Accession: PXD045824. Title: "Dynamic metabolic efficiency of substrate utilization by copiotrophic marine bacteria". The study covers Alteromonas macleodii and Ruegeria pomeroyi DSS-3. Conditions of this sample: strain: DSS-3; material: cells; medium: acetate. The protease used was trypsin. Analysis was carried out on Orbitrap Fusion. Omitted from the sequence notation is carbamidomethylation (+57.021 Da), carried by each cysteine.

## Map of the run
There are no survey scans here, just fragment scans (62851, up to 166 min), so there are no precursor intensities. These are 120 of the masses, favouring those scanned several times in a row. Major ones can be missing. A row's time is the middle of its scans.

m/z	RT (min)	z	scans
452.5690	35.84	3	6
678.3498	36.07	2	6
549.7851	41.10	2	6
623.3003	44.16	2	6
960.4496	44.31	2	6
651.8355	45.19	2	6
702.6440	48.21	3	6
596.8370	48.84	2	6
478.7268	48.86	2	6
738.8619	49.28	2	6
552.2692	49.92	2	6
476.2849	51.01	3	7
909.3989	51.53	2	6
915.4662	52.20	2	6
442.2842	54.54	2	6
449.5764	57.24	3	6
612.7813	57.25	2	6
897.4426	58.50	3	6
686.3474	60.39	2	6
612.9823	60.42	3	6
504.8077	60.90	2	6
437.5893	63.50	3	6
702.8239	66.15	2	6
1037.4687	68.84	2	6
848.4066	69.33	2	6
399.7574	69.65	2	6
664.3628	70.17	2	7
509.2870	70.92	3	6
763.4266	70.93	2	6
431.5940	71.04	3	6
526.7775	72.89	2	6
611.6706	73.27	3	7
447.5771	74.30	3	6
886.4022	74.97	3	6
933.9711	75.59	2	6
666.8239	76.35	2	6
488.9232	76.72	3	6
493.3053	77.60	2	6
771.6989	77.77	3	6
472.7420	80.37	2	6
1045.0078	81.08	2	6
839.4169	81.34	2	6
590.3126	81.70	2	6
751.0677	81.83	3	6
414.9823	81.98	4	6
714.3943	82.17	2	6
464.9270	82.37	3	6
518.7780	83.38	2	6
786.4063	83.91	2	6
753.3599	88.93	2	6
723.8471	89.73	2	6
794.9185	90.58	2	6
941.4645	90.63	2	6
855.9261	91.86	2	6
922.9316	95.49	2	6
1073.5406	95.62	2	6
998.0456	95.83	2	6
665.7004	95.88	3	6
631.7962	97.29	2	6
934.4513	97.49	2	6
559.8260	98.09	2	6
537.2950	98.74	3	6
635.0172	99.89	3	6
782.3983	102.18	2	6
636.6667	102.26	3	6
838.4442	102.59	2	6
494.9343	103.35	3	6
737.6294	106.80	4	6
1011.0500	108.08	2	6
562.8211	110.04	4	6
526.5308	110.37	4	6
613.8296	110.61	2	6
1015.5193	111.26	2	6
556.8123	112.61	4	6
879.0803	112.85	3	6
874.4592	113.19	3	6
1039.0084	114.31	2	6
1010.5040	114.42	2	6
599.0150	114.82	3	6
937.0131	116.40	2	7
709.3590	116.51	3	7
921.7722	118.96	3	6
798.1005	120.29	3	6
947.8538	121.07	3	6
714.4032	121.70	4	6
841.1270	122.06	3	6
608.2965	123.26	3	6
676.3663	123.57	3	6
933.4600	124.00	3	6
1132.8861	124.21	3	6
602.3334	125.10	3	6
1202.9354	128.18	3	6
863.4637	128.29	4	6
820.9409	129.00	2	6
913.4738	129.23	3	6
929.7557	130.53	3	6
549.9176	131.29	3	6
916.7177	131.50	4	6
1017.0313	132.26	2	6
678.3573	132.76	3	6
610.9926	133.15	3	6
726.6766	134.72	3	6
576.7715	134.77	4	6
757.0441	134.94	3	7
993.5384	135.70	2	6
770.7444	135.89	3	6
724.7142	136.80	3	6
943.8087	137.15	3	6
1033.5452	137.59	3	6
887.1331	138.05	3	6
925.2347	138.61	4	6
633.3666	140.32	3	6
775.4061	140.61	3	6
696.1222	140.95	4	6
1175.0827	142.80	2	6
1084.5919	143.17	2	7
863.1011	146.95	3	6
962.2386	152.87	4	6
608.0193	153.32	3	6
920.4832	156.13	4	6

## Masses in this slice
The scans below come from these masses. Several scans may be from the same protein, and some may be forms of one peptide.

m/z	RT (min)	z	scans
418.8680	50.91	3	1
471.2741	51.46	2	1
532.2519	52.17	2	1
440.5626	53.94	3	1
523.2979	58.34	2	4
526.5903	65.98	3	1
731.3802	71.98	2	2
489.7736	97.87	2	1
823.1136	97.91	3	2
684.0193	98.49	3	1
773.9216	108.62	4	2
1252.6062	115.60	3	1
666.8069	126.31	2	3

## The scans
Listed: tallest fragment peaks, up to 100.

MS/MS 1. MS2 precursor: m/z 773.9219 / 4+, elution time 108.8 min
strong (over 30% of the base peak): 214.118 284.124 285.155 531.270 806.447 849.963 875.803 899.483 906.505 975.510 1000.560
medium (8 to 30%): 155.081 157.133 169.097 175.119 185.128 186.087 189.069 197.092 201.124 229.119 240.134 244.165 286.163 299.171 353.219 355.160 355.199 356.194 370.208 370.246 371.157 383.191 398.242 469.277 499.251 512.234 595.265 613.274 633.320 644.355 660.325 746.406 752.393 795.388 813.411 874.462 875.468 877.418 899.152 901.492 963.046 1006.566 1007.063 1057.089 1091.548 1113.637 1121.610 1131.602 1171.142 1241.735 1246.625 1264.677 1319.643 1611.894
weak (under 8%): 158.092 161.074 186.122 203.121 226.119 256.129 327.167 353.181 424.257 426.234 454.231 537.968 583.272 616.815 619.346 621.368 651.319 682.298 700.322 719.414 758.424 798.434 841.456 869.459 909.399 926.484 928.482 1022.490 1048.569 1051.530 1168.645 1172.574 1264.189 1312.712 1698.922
Rank 1: VNAIAPGEVETSILSPGTDKIVEKLPMQR
Assignment confidence: 0.99
Matched peaks: [(155.08, "int PG"), (157.13, "int AI-CO"), (158.09, "y1-NH3"), (169.10, "int AP"), (175.12, "y1"), (185.13, "int AI"), (186.09, "int NA"), (186.12, "a2"), (197.09, "b2-NH3"), (201.12, "int SI"), (214.12, "b2"), (226.12, "int APG"), (229.12, "int EV"), (256.13, "int PGT"), (284.12, "int PGE"), (285.16, "b3"), (299.17, "int NAI"), (353.22, "int AIAP"), (355.16, "int APGE"), (355.20, "int LSPG"), (370.21, "int NAIA"), (370.25, "a4"), (371.16, "int PGTD"), (383.19, "int PGEV"), (398.24, "b4"), (469.28, "b5"), (499.25, "int PGTDK"), (512.23, "int PGEVE"), (531.27, "y4"), (537.97, "y14+++"), (621.37, "y10++"), (644.36, "y5"), (752.39, "b8"), (806.45, "y14++"), (841.46, "y15-NH3++"), (849.96, "y15++"), (875.47, "y24+++"), (875.80, "y24+++ isotope"), (899.15, "y25+++"), (899.48, "y25+++ isotope"), (901.49, "y7"), (906.51, "y16++"), (963.05, "y17++"), (1000.56, "y8"), (1006.57, "y18++"), (1007.06, "y18++ isotope"), (1048.57, "y19-NH3++"), (1057.09, "y19++"), (1113.64, "y9"), (1121.61, "y20++"), (1171.14, "y21++"), (1241.74, "y10"), (1312.71, "y24++"), (1611.89, "y14"), (1698.92, "y15")]

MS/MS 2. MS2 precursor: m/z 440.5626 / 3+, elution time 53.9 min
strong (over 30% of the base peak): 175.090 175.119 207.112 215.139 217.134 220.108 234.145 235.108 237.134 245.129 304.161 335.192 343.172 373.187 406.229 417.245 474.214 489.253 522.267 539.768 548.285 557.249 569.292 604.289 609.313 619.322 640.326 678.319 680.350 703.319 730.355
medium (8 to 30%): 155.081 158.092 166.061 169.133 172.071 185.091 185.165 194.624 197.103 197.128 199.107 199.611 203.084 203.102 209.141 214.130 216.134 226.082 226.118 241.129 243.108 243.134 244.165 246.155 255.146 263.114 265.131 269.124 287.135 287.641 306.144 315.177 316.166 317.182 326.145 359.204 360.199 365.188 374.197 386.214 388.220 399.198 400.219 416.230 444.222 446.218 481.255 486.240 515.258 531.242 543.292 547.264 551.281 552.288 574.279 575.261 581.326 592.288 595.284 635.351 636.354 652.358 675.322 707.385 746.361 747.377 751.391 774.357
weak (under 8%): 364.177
Rank 1: VHPFAGAAYATSK
Assignment confidence: 0.99
Matched peaks: [(209.14, "a2"), (216.13, "y2-H2O"), (234.15, "y2"), (237.13, "b2"), (241.13, "b4++"), (306.14, "int AAY"), (316.17, "int PFA"), (317.18, "y3-H2O"), (335.19, "y3"), (373.19, "int PFAG"), (388.22, "y4-H2O"), (406.23, "y4"), (444.22, "int PFAGA"), (481.26, "b4"), (515.26, "int PFAGAA"), (551.28, "y5-H2O"), (552.29, "b5"), (569.29, "y5"), (609.31, "b6"), (640.33, "y6"), (652.36, "a7"), (680.35, "b7"), (751.39, "b8")]
Further peaks fit a co-eluting peptide: GREMTQAMLER (3+), giving y1 175.12, b2 214.13, y2 304.16, b3 343.17, y3 417.25, b4 474.21, y4 548.29, b5 575.26, y5 619.32, b6 703.32, y6 747.38, b7 774.36

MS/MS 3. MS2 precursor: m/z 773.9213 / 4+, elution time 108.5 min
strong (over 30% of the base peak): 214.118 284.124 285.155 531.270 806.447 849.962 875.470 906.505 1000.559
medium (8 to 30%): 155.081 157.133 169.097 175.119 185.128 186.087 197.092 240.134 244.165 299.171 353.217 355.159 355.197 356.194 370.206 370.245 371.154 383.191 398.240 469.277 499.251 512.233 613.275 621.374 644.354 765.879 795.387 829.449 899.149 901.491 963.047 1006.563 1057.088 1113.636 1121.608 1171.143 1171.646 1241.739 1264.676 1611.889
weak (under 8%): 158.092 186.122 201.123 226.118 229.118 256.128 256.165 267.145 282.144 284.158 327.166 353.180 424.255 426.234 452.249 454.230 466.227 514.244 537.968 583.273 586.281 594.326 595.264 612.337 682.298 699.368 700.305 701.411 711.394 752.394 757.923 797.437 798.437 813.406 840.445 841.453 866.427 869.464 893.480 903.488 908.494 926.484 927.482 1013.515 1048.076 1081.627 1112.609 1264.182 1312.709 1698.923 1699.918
Same precursor as scan 1 and at about the same time. The peaks in common include scan 1's y17++, y18++, y19++, y20++, y21++, y24++, y24+++ and y25+++.
Rank 1: VNAIAPGEVETSILSPGTDKIVEKLPMQR
Assignment confidence: 0.99
Matched peaks: [(155.08, "int PG"), (157.13, "int AI-CO"), (158.09, "y1-NH3"), (169.10, "int AP"), (175.12, "y1"), (185.13, "int AI"), (186.09, "int NA"), (186.12, "a2"), (197.09, "b2-NH3"), (201.12, "int SI"), (214.12, "b2"), (226.12, "int APG"), (229.12, "int EV"), (256.13, "int PGT"), (256.17, "int AIA"), (267.15, "b3-H2O"), (284.12, "int PGE"), (285.16, "b3"), (299.17, "int NAI"), (353.22, "int AIAP"), (355.16, "int APGE"), (355.20, "int LSPG"), (370.21, "int NAIA"), (370.25, "a4"), (371.15, "int PGTD"), (383.19, "int PGEV"), (398.24, "b4"), (452.25, "b5-NH3"), (469.28, "b5"), (499.25, "int PGTDK"), (512.23, "int PGEVE"), (514.24, "y4-NH3"), (531.27, "y4"), (537.97, "y14+++"), (612.34, "int PGTDKI"), (621.37, "y10++"), (644.35, "y5"), (752.39, "b8"), (757.92, "y13++"), (797.44, "y14-H2O++"), (806.45, "y14++"), (841.45, "y15-NH3++"), (849.96, "y15++"), (875.47, "y24+++"), (899.15, "y25+++"), (901.49, "y7"), (906.51, "y16++"), (963.05, "y17++"), (1000.56, "y8"), (1006.56, "y18++"), (1048.08, "y19-H2O++"), (1057.09, "y19++"), (1112.61, "y20-H2O++"), (1113.64, "y9"), (1121.61, "y20++"), (1171.14, "y21++"), (1171.65, "y21++ isotope"), (1241.74, "y10"), (1264.18, "y23++"), (1264.68, "y23++ isotope"), (1312.71, "y24++"), (1611.89, "y14"), (1698.92, "y15"), (1699.92, "y15 isotope")]

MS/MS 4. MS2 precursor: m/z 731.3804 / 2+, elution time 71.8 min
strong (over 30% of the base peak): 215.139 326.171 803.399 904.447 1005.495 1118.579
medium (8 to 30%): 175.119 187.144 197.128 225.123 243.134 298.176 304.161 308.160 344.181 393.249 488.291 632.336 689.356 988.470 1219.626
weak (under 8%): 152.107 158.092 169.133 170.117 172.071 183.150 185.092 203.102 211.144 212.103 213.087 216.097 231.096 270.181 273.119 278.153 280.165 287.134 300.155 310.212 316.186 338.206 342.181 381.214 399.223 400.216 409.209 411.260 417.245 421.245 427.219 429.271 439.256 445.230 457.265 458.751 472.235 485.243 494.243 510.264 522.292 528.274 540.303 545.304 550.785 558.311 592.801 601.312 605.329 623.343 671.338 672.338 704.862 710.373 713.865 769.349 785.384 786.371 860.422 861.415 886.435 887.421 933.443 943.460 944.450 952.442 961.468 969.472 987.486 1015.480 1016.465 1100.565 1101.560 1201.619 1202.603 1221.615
Rank 1: ELTLTTNGSQLER
Assignment confidence: 0.99
Matched peaks: [(158.09, "y1-NH3"), (172.07, "int NG"), (175.12, "y1"), (185.09, "int TT-H2O"), (203.10, "int TT"), (215.14, "a2"), (216.10, "int TN"), (225.12, "b2-H2O"), (243.13, "b2"), (273.12, "int TNG"), (287.13, "y2-NH3"), (304.16, "y2"), (316.19, "a3"), (326.17, "b3-H2O"), (344.18, "b3"), (400.22, "y3-NH3"), (417.25, "y3"), (429.27, "a4"), (439.26, "b4-H2O"), (457.27, "b4"), (494.24, "y9-H2O++"), (528.27, "y4-NH3"), (540.30, "b5-H2O"), (545.30, "y4"), (550.79, "y10-H2O++"), (558.31, "b5"), (601.31, "y11-H2O++"), (632.34, "y5"), (689.36, "y6"), (785.38, "y7-H2O"), (786.37, "y7-NH3"), (803.40, "y7"), (886.44, "y8-H2O"), (887.42, "y8-NH3"), (904.45, "y8"), (987.49, "y9-H2O"), (988.47, "y9-NH3"), (1005.50, "y9"), (1100.57, "y10-H2O"), (1101.56, "y10-NH3"), (1118.58, "y10"), (1201.62, "y11-H2O"), (1202.60, "y11-NH3"), (1219.63, "y11")]

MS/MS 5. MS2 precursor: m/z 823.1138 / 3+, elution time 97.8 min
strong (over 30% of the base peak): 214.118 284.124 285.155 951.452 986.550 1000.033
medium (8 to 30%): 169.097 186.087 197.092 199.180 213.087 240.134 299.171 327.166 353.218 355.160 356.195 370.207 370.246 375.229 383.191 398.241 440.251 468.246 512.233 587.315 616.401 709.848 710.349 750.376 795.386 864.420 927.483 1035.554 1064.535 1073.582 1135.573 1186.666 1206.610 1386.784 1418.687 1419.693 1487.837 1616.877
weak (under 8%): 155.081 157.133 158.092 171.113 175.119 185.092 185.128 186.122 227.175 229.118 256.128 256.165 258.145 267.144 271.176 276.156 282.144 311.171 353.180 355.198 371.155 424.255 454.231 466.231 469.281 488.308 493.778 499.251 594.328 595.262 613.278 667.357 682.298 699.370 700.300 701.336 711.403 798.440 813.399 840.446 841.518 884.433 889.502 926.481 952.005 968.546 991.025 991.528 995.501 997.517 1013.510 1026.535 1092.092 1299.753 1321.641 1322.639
Relative to scan 3, the neutral mass is about 625.34 Da lighter. Shared peaks include scan 3's b2, b3, b4 and b5. Moved by the same mass: that scan's y7 to 276.16 (y2 here), y8 to 375.23 (y3 here), y9 to 488.31 (y4 here), y10 to 616.40 (y5 here), y14 to 986.55 (y9 here).
Rank 1: VNAIAPGEVETSILSPGTDKIVEK
Assignment confidence: 0.99
Matched peaks: [(155.08, "int PG"), (157.13, "int AI-CO"), (158.09, "int NA-CO"), (169.10, "int AP"), (185.09, "int SP"), (185.13, "int AI"), (186.09, "int NA"), (186.12, "a2"), (197.09, "b2-NH3"), (214.12, "b2"), (229.12, "int EV"), (256.13, "int PGT"), (256.17, "int AIA"), (258.15, "y2-H2O"), (267.14, "b3-H2O"), (276.16, "y2"), (284.12, "int PGE"), (285.16, "b3"), (299.17, "int NAI"), (353.22, "int AIAP"), (355.16, "int APGE"), (355.20, "int LSPG"), (370.21, "int NAIA"), (370.25, "a4"), (371.16, "int PGTD"), (375.23, "y3"), (383.19, "int PGEV"), (398.24, "b4"), (469.28, "b5"), (488.31, "y4"), (493.78, "y9++"), (499.25, "int PGTDK"), (512.23, "int PGEVE"), (616.40, "y5"), (889.50, "y8"), (968.55, "y9-H2O"), (986.55, "y9"), (991.03, "y19-H2O++"), (991.53, "y19-NH3++"), (1000.03, "y19++"), (1026.54, "y20-H2O++"), (1035.55, "y20++"), (1064.54, "b11-NH3"), (1073.58, "y10"), (1092.09, "y21++"), (1186.67, "y11"), (1299.75, "y12"), (1386.78, "y13"), (1487.84, "y14"), (1616.88, "y15")]
Further peaks fit a co-eluting peptide: LLPDAALSNYPDLSR (2+), giving y1 175.12, b2 227.18, y5 587.32, y6 750.38, y7 864.42, y8 951.45, y10 1135.57, y11 1206.61, y12 1321.64, y13 1418.69

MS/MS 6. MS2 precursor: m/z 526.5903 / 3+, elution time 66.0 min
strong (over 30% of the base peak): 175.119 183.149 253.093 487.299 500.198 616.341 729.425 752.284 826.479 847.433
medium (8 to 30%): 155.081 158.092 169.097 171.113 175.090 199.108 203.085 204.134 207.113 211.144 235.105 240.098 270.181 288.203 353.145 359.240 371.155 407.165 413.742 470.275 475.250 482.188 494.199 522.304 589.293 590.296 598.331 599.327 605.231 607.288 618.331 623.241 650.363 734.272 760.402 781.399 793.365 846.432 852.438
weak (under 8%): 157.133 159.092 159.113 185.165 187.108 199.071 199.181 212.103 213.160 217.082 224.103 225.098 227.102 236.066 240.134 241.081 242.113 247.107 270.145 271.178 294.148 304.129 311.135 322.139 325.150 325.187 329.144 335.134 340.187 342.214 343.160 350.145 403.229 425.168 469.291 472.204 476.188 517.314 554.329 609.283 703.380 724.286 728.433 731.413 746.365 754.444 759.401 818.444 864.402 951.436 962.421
Rank 1: DHPGSEEPLEQAIR
Assignment confidence: 0.99
Matched peaks: [(155.08, "int PG"), (158.09, "y1-NH3"), (175.12, "y1"), (183.15, "int PL-CO"), (199.07, "int SE-H2O"), (199.11, "int EP-CO"), (211.14, "int PL"), (217.08, "int SE"), (224.10, "int PGS-H2O"), (225.10, "a2"), (227.10, "int EP"), (242.11, "int PGS"), (253.09, "b2"), (271.18, "y2-NH3"), (288.20, "y2"), (311.14, "int EQA-H2O"), (329.14, "int EQA"), (340.19, "int EPL"), (342.21, "y3-NH3"), (350.15, "b3"), (359.24, "y3"), (371.16, "int PGSE"), (407.17, "b4"), (413.74, "y7++"), (425.17, "b8++"), (469.29, "y4-H2O"), (470.28, "y4-NH3"), (476.19, "b5-H2O"), (487.30, "y4"), (494.20, "b5"), (500.20, "int PGSEE"), (598.33, "y5-H2O"), (605.23, "b6-H2O"), (616.34, "y5"), (623.24, "b6"), (724.29, "a7"), (729.43, "y6"), (734.27, "b7-H2O"), (752.28, "b7"), (826.48, "y7"), (962.42, "b9")]

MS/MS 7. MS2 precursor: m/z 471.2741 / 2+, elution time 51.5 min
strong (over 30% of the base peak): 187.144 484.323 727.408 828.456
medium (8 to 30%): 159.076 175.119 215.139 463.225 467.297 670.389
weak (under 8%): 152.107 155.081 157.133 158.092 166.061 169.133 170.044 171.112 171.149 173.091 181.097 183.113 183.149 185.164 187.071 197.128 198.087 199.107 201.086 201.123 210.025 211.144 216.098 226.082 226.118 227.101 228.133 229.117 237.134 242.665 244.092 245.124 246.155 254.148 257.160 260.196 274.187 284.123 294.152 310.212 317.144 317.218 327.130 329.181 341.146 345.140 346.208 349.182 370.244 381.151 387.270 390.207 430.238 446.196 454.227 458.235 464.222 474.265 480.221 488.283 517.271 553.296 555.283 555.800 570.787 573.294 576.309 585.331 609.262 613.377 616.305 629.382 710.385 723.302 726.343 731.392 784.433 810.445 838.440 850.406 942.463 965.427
Rank 1: ITGGEPLVR
Assignment confidence: 0.99
Matched peaks: [(158.09, "y1-NH3"), (159.08, "int TG"), (175.12, "y1"), (183.15, "int PL-CO"), (187.07, "int GE"), (187.14, "a2"), (197.13, "b2-H2O"), (198.09, "int TGG-H2O"), (199.11, "int EP-CO"), (211.14, "int PL"), (215.14, "b2"), (216.10, "int TGG"), (226.08, "int GGE-H2O"), (227.10, "int EP"), (242.67, "y4++"), (244.09, "int GGE"), (254.15, "b3-H2O"), (257.16, "y2-NH3"), (274.19, "y2"), (284.12, "int GEP"), (310.21, "int PLV"), (329.18, "b4"), (341.15, "int GGEP"), (345.14, "int TGGE"), (370.24, "y3-NH3"), (387.27, "y3"), (467.30, "y4-NH3"), (484.32, "y4"), (670.39, "y6"), (710.39, "y7-NH3"), (727.41, "y7"), (810.45, "y8-H2O"), (828.46, "y8")]

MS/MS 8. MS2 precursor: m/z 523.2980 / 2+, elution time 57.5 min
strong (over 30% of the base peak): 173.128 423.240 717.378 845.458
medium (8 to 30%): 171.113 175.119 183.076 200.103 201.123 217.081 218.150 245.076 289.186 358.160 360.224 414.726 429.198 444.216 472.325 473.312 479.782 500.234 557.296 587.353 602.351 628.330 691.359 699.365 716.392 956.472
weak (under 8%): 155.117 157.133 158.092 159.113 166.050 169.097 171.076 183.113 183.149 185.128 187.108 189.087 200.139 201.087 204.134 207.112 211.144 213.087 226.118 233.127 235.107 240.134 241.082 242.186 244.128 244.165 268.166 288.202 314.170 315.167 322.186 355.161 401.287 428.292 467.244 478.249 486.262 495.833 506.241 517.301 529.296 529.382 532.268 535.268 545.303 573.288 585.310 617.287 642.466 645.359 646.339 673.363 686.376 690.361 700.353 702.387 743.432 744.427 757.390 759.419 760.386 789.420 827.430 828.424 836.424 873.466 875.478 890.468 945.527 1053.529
Rank 1: SLKDELAAAK
Assignment confidence: 0.99
Matched peaks: [(157.13, "int LA-CO"), (173.13, "a2"), (183.11, "b2-H2O"), (185.13, "int LA"), (200.14, "y2-H2O"), (201.12, "b2"), (217.08, "int DE-CO"), (218.15, "y2"), (242.19, "int LK"), (244.13, "int KD"), (245.08, "int DE"), (289.19, "y3"), (314.17, "int ELA"), (358.16, "int DEL"), (360.22, "y4"), (414.73, "b8++"), (423.24, "y8++"), (429.20, "int DELA"), (473.31, "y5"), (479.78, "y9++"), (573.29, "b5"), (602.35, "y6"), (686.38, "b6"), (699.37, "y7-H2O"), (700.35, "y7-NH3"), (717.38, "y7")]

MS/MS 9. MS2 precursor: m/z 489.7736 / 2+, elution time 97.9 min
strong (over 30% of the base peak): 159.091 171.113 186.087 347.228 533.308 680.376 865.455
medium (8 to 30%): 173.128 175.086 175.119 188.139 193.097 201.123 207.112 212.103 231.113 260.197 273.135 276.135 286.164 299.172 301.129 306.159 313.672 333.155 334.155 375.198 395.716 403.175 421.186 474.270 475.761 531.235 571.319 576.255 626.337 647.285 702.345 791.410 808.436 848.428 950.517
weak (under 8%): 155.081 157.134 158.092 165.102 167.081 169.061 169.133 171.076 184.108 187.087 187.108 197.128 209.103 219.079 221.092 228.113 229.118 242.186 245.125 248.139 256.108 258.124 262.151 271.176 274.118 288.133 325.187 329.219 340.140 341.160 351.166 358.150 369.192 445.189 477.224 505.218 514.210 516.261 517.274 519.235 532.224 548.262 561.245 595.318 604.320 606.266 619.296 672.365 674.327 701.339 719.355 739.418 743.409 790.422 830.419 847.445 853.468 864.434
Rank 1: LGQFWSLK
Assignment confidence: 0.99
Matched peaks: [(158.09, "int GQ-CO"), (159.09, "immonium W"), (171.11, "b2"), (173.13, "int SL-CO"), (186.09, "int GQ"), (201.12, "int SL"), (242.19, "y2-H2O"), (248.14, "int QF-CO"), (256.11, "int WS-H2O"), (260.20, "y2"), (271.18, "a3"), (274.12, "int WS"), (276.14, "int QF"), (299.17, "b3"), (306.16, "int FW-CO"), (329.22, "y3-H2O"), (333.16, "int GQF"), (334.16, "int FW"), (347.23, "y3"), (395.72, "y6-H2O++"), (403.18, "int FWS-H2O"), (421.19, "int FWS"), (519.24, "int GQFW"), (533.31, "y4"), (680.38, "y5"), (701.34, "b6-H2O"), (719.36, "b6"), (790.42, "y6-H2O"), (791.41, "y6-NH3"), (808.44, "y6"), (847.45, "y7-H2O"), (848.43, "y7-NH3"), (865.46, "y7")]
Further peaks fit a co-eluting peptide: AALPGWMATPVAER (3+), giving y1 175.12, y3 375.20, y4 474.27, y5 571.32, y6 672.37, y7 743.41

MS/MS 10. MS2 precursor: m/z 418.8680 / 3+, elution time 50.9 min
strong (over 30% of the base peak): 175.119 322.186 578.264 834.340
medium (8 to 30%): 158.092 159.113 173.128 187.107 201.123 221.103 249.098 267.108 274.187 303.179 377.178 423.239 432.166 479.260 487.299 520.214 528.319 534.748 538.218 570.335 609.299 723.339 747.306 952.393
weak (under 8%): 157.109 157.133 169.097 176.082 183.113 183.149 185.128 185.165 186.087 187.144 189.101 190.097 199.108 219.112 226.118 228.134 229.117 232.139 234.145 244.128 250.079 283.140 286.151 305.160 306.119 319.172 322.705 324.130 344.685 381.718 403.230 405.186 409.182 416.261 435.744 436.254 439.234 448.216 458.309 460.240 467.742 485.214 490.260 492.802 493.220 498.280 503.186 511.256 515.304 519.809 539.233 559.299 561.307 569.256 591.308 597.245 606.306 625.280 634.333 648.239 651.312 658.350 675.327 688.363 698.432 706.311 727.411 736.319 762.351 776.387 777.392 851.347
Rank 1: VSVTDRCDFR
Assignment confidence: 0.99
Matched peaks: [(157.11, "y1-H2O"), (158.09, "y1-NH3"), (159.11, "a2"), (169.10, "b2-H2O"), (175.12, "y1"), (187.11, "b2"), (219.11, "y3++"), (305.16, "y2-NH3"), (322.19, "y2"), (377.18, "y5++"), (432.17, "int DRC"), (485.21, "y7++"), (534.75, "y8++"), (569.26, "y9-H2O++"), (578.26, "y9++"), (597.25, "y4"), (658.35, "b6"), (736.32, "y5-NH3"), (851.35, "y6-NH3"), (952.39, "y7-NH3")]
Further peaks fit a co-eluting peptide: EHGVDLSGDKM[Oxidation]ALQR (4+), giving b2 267.11, y2 303.18, b3 324.13, y3 416.26, y4 487.30, y5 634.33, b6 651.31

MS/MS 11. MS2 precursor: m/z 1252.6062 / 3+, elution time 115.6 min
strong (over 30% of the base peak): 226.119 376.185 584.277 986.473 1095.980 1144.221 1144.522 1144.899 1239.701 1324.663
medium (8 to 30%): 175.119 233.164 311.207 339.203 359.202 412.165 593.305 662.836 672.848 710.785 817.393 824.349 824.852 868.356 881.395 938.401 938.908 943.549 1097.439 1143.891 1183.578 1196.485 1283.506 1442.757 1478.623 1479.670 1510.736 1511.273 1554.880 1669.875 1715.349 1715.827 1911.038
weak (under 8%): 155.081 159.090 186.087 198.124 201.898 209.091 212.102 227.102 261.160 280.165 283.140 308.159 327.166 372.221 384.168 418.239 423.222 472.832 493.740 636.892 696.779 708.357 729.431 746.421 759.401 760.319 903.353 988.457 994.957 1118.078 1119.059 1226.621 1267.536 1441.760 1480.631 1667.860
Rank 1: EPVPPGCPWSSGENNHVQIDLSDPQATIAGAEIIR picked at isotope +1
Assignment confidence: 0.85
Matched peaks: [(159.09, "immonium W"), (175.12, "y1"), (209.09, "b2-H2O"), (227.10, "b2"), (308.16, "b3-H2O"), (412.17, "int PPGC"), (423.22, "b4"), (729.43, "y7"), (943.55, "y9"), (1143.89, "y32+++"), (1144.22, "y32+++ isotope"), (1239.70, "y12"), (1324.66, "y25++"), (1441.76, "y14"), (1442.76, "y14 isotope"), (1669.88, "y16")]

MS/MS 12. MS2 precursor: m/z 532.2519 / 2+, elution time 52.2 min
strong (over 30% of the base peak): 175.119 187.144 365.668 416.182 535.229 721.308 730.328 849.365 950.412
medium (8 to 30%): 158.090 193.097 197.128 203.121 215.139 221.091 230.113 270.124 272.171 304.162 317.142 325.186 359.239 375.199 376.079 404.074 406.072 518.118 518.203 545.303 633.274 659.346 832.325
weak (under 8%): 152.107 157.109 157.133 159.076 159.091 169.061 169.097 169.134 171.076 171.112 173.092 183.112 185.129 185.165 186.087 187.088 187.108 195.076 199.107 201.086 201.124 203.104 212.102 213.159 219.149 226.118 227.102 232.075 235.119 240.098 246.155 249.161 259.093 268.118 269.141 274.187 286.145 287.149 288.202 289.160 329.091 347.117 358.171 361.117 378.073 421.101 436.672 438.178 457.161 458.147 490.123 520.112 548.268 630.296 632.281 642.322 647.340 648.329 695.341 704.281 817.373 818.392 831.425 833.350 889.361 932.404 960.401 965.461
Rank 1: ITQWCAER
Assignment confidence: 0.99
Matched peaks: [(157.11, "y1-H2O"), (158.09, "y1-NH3"), (159.09, "immonium W"), (173.09, "int AE-CO"), (175.12, "y1"), (187.14, "a2"), (197.13, "b2-H2O"), (201.09, "int AE"), (212.10, "int TQ-H2O"), (215.14, "b2"), (230.11, "int TQ"), (232.08, "int CA"), (268.12, "y4++"), (304.16, "y2"), (325.19, "b3-H2O"), (347.12, "int WC"), (358.17, "y3-NH3"), (361.12, "int CAE"), (375.20, "y3"), (416.18, "y6-H2O++"), (518.20, "y4-NH3"), (535.23, "y4"), (704.28, "y5-NH3"), (721.31, "y5"), (849.37, "y6"), (932.40, "y7-H2O"), (950.41, "y7")]

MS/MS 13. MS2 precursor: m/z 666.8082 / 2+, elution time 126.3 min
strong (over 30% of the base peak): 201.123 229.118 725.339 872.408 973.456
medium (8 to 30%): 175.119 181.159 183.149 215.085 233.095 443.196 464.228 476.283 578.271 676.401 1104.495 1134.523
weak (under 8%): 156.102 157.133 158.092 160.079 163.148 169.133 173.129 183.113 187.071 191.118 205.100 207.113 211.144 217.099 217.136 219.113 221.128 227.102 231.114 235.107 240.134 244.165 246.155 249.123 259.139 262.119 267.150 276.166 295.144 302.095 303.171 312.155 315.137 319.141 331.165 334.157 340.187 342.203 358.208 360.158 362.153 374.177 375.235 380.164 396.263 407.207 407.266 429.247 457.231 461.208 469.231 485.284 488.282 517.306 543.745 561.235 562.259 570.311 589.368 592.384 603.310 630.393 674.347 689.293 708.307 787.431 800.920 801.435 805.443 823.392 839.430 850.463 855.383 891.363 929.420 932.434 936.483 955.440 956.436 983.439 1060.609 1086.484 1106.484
Rank 1: DIMTFFNGMTR
Assignment confidence: 0.99
Matched peaks: [(158.09, "y1-NH3"), (175.12, "y1"), (201.12, "a2"), (205.10, "int MT-CO"), (215.09, "int MT-H2O"), (221.13, "int TF-CO"), (229.12, "b2"), (231.11, "int TF-H2O"), (233.10, "int MT"), (249.12, "int TF"), (259.14, "y2-NH3"), (262.12, "int FN"), (267.15, "int FF-CO"), (276.17, "y2"), (295.14, "int FF"), (319.14, "int FNG"), (360.16, "b3"), (362.15, "int MTF-H2O"), (380.16, "int MTF"), (407.21, "y3"), (443.20, "b4-H2O"), (461.21, "b4"), (464.23, "y4"), (543.75, "y9-H2O++"), (578.27, "y5"), (708.31, "y6-NH3"), (725.34, "y6"), (855.38, "y7-NH3"), (872.41, "y7"), (955.44, "y8-H2O"), (956.44, "y8-NH3"), (973.46, "y8"), (1086.48, "y9-H2O"), (1104.50, "y9")]
Further peaks fit a co-eluting peptide: AFFNPETETGILADELAR (3+), giving b2 219.11, y2 246.16, y4 488.28, y5 603.31, y6 674.35, y7 787.43

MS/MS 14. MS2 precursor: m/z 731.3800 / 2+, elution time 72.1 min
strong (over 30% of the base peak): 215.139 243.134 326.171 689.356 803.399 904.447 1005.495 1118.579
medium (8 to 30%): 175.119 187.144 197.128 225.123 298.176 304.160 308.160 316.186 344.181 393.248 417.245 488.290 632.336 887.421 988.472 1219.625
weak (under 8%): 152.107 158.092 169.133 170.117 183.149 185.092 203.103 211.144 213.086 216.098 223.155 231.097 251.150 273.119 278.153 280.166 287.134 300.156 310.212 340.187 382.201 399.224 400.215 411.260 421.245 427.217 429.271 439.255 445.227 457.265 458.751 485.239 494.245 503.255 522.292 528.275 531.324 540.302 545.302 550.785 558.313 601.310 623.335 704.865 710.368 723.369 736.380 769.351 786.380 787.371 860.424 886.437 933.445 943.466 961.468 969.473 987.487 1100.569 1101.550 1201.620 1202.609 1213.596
Same precursor as scan 4 and at about the same time. Shared peaks include that scan's y4, y5, y6, y7, y8, y9, y10 and y11.
Rank 1: ELTLTTNGSQLER
Assignment confidence: 0.99
Matched peaks: [(158.09, "y1-NH3"), (175.12, "y1"), (185.09, "int TT-H2O"), (203.10, "int TT"), (215.14, "a2"), (216.10, "int TN"), (225.12, "b2-H2O"), (243.13, "b2"), (273.12, "int TNG"), (287.13, "y2-NH3"), (304.16, "y2"), (316.19, "a3"), (326.17, "b3-H2O"), (344.18, "b3"), (400.22, "y3-NH3"), (417.25, "y3"), (429.27, "a4"), (439.26, "b4-H2O"), (457.27, "b4"), (494.25, "y9-H2O++"), (503.26, "y9++"), (528.28, "y4-NH3"), (540.30, "b5-H2O"), (545.30, "y4"), (550.79, "y10-H2O++"), (558.31, "b5"), (601.31, "y11-H2O++"), (632.34, "y5"), (689.36, "y6"), (786.38, "y7-NH3"), (803.40, "y7"), (886.44, "y8-H2O"), (887.42, "y8-NH3"), (904.45, "y8"), (987.49, "y9-H2O"), (988.47, "y9-NH3"), (1005.50, "y9"), (1100.57, "y10-H2O"), (1101.55, "y10-NH3"), (1118.58, "y10"), (1201.62, "y11-H2O"), (1202.61, "y11-NH3"), (1219.63, "y11")]

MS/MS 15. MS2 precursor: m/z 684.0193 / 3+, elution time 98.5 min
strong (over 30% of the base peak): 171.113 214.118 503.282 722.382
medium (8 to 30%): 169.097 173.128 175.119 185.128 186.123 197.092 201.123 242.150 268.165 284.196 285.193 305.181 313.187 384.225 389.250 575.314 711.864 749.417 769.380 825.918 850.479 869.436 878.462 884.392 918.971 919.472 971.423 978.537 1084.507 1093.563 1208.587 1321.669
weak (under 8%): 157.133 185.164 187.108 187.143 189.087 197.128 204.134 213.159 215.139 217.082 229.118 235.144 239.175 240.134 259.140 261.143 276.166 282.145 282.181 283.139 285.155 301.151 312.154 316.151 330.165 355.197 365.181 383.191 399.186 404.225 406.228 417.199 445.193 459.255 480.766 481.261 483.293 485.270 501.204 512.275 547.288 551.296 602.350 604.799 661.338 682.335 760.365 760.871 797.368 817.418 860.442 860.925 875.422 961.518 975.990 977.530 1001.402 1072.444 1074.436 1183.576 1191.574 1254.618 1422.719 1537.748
Rank 1: VNVSLDTLDDQKFADITR
Assignment confidence: 0.99
Matched peaks: [(169.10, "int VS-H2O"), (173.13, "int SL-CO"), (175.12, "y1"), (186.12, "a2"), (187.11, "int VS"), (187.14, "int TL-CO"), (189.09, "int DT-CO"), (197.09, "b2-NH3"), (197.13, "int TL-H2O"), (201.12, "int SL"), (214.12, "b2"), (215.14, "int TL"), (217.08, "int DT"), (229.12, "int LD"), (259.14, "y2-NH3"), (276.17, "y2"), (283.14, "int NVS-H2O"), (285.19, "a3"), (301.15, "int NVS"), (312.15, "int LDT-H2O"), (313.19, "b3"), (316.15, "int SLD"), (330.17, "int LDT"), (383.19, "b4-NH3"), (389.25, "y3"), (417.20, "int SLDT"), (445.19, "int DTLD"), (480.77, "y8-H2O++"), (481.26, "y8-NH3++"), (547.29, "y9++"), (575.31, "y5"), (604.80, "y10++"), (661.34, "y11++"), (711.86, "y12++"), (722.38, "y6"), (760.37, "y13-H2O++"), (760.87, "y13-NH3++"), (769.38, "y13++"), (825.92, "y14++"), (850.48, "y7"), (860.93, "y15-NH3++"), (869.44, "y15++"), (918.97, "y16++"), (919.47, "y16++ isotope"), (961.52, "y8-NH3"), (975.99, "y17++"), (978.54, "y8"), (1093.56, "y9"), (1191.57, "y10-NH3"), (1208.59, "y10"), (1321.67, "y11"), (1422.72, "y12"), (1537.75, "y13")]

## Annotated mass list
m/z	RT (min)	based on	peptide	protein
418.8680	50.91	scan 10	VSVTDRCDFR	moaA
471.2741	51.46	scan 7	ITGGEPLVR	moaA
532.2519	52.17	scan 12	ITQWCAER	moaA
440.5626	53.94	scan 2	VHPFAGAAYATSK	Oxidoreductase, short chain dehydrogenase/reductase family (Q5LW16)
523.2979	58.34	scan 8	SLKDELAAAK	Oxidoreductase, short chain dehydrogenase/reductase family (Q5LW16)
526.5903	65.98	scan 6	DHPGSEEPLEQAIR	moaA
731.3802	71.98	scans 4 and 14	ELTLTTNGSQLER	moaA
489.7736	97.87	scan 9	LGQFWSLK	moaA
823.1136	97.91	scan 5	VNAIAPGEVETSILSPGTDKIVEK	Oxidoreductase, short chain dehydrogenase/reductase family (Q5LW16)
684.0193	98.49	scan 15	VNVSLDTLDDQKFADITR	moaA
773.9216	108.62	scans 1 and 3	VNAIAPGEVETSILSPGTDKIVEKLPMQR	Oxidoreductase, short chain dehydrogenase/reductase family (Q5LW16)
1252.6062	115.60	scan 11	EPVPPGCPWSSGENNHVQIDLSDPQATIAGAEIIR picked at isotope +1	Oxidoreductase, short chain dehydrogenase/reductase family (Q5LW16)
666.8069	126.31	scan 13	DIMTFFNGMTR	moaA

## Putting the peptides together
- Scans 1, 2, 3, 5, 8 and 11: 5 peptides of Oxidoreductase, short chain dehydrogenase/reductase family (SPO0527, Q5LW16). These scans cover residues 49-83, 136-145, 159-171 and 192-220 of its 255 residues.
- Scans 4, 6, 7, 9, 10, 12, 13, 14 and 15: 8 peptides of GTP 3',8-cyclase (moaA, A0A850LKD1). These scans cover residues 18-27, 67-75, 77-87, 96-108, 121-138, 177-184, 205-212 and 290-303 of its 335 residues.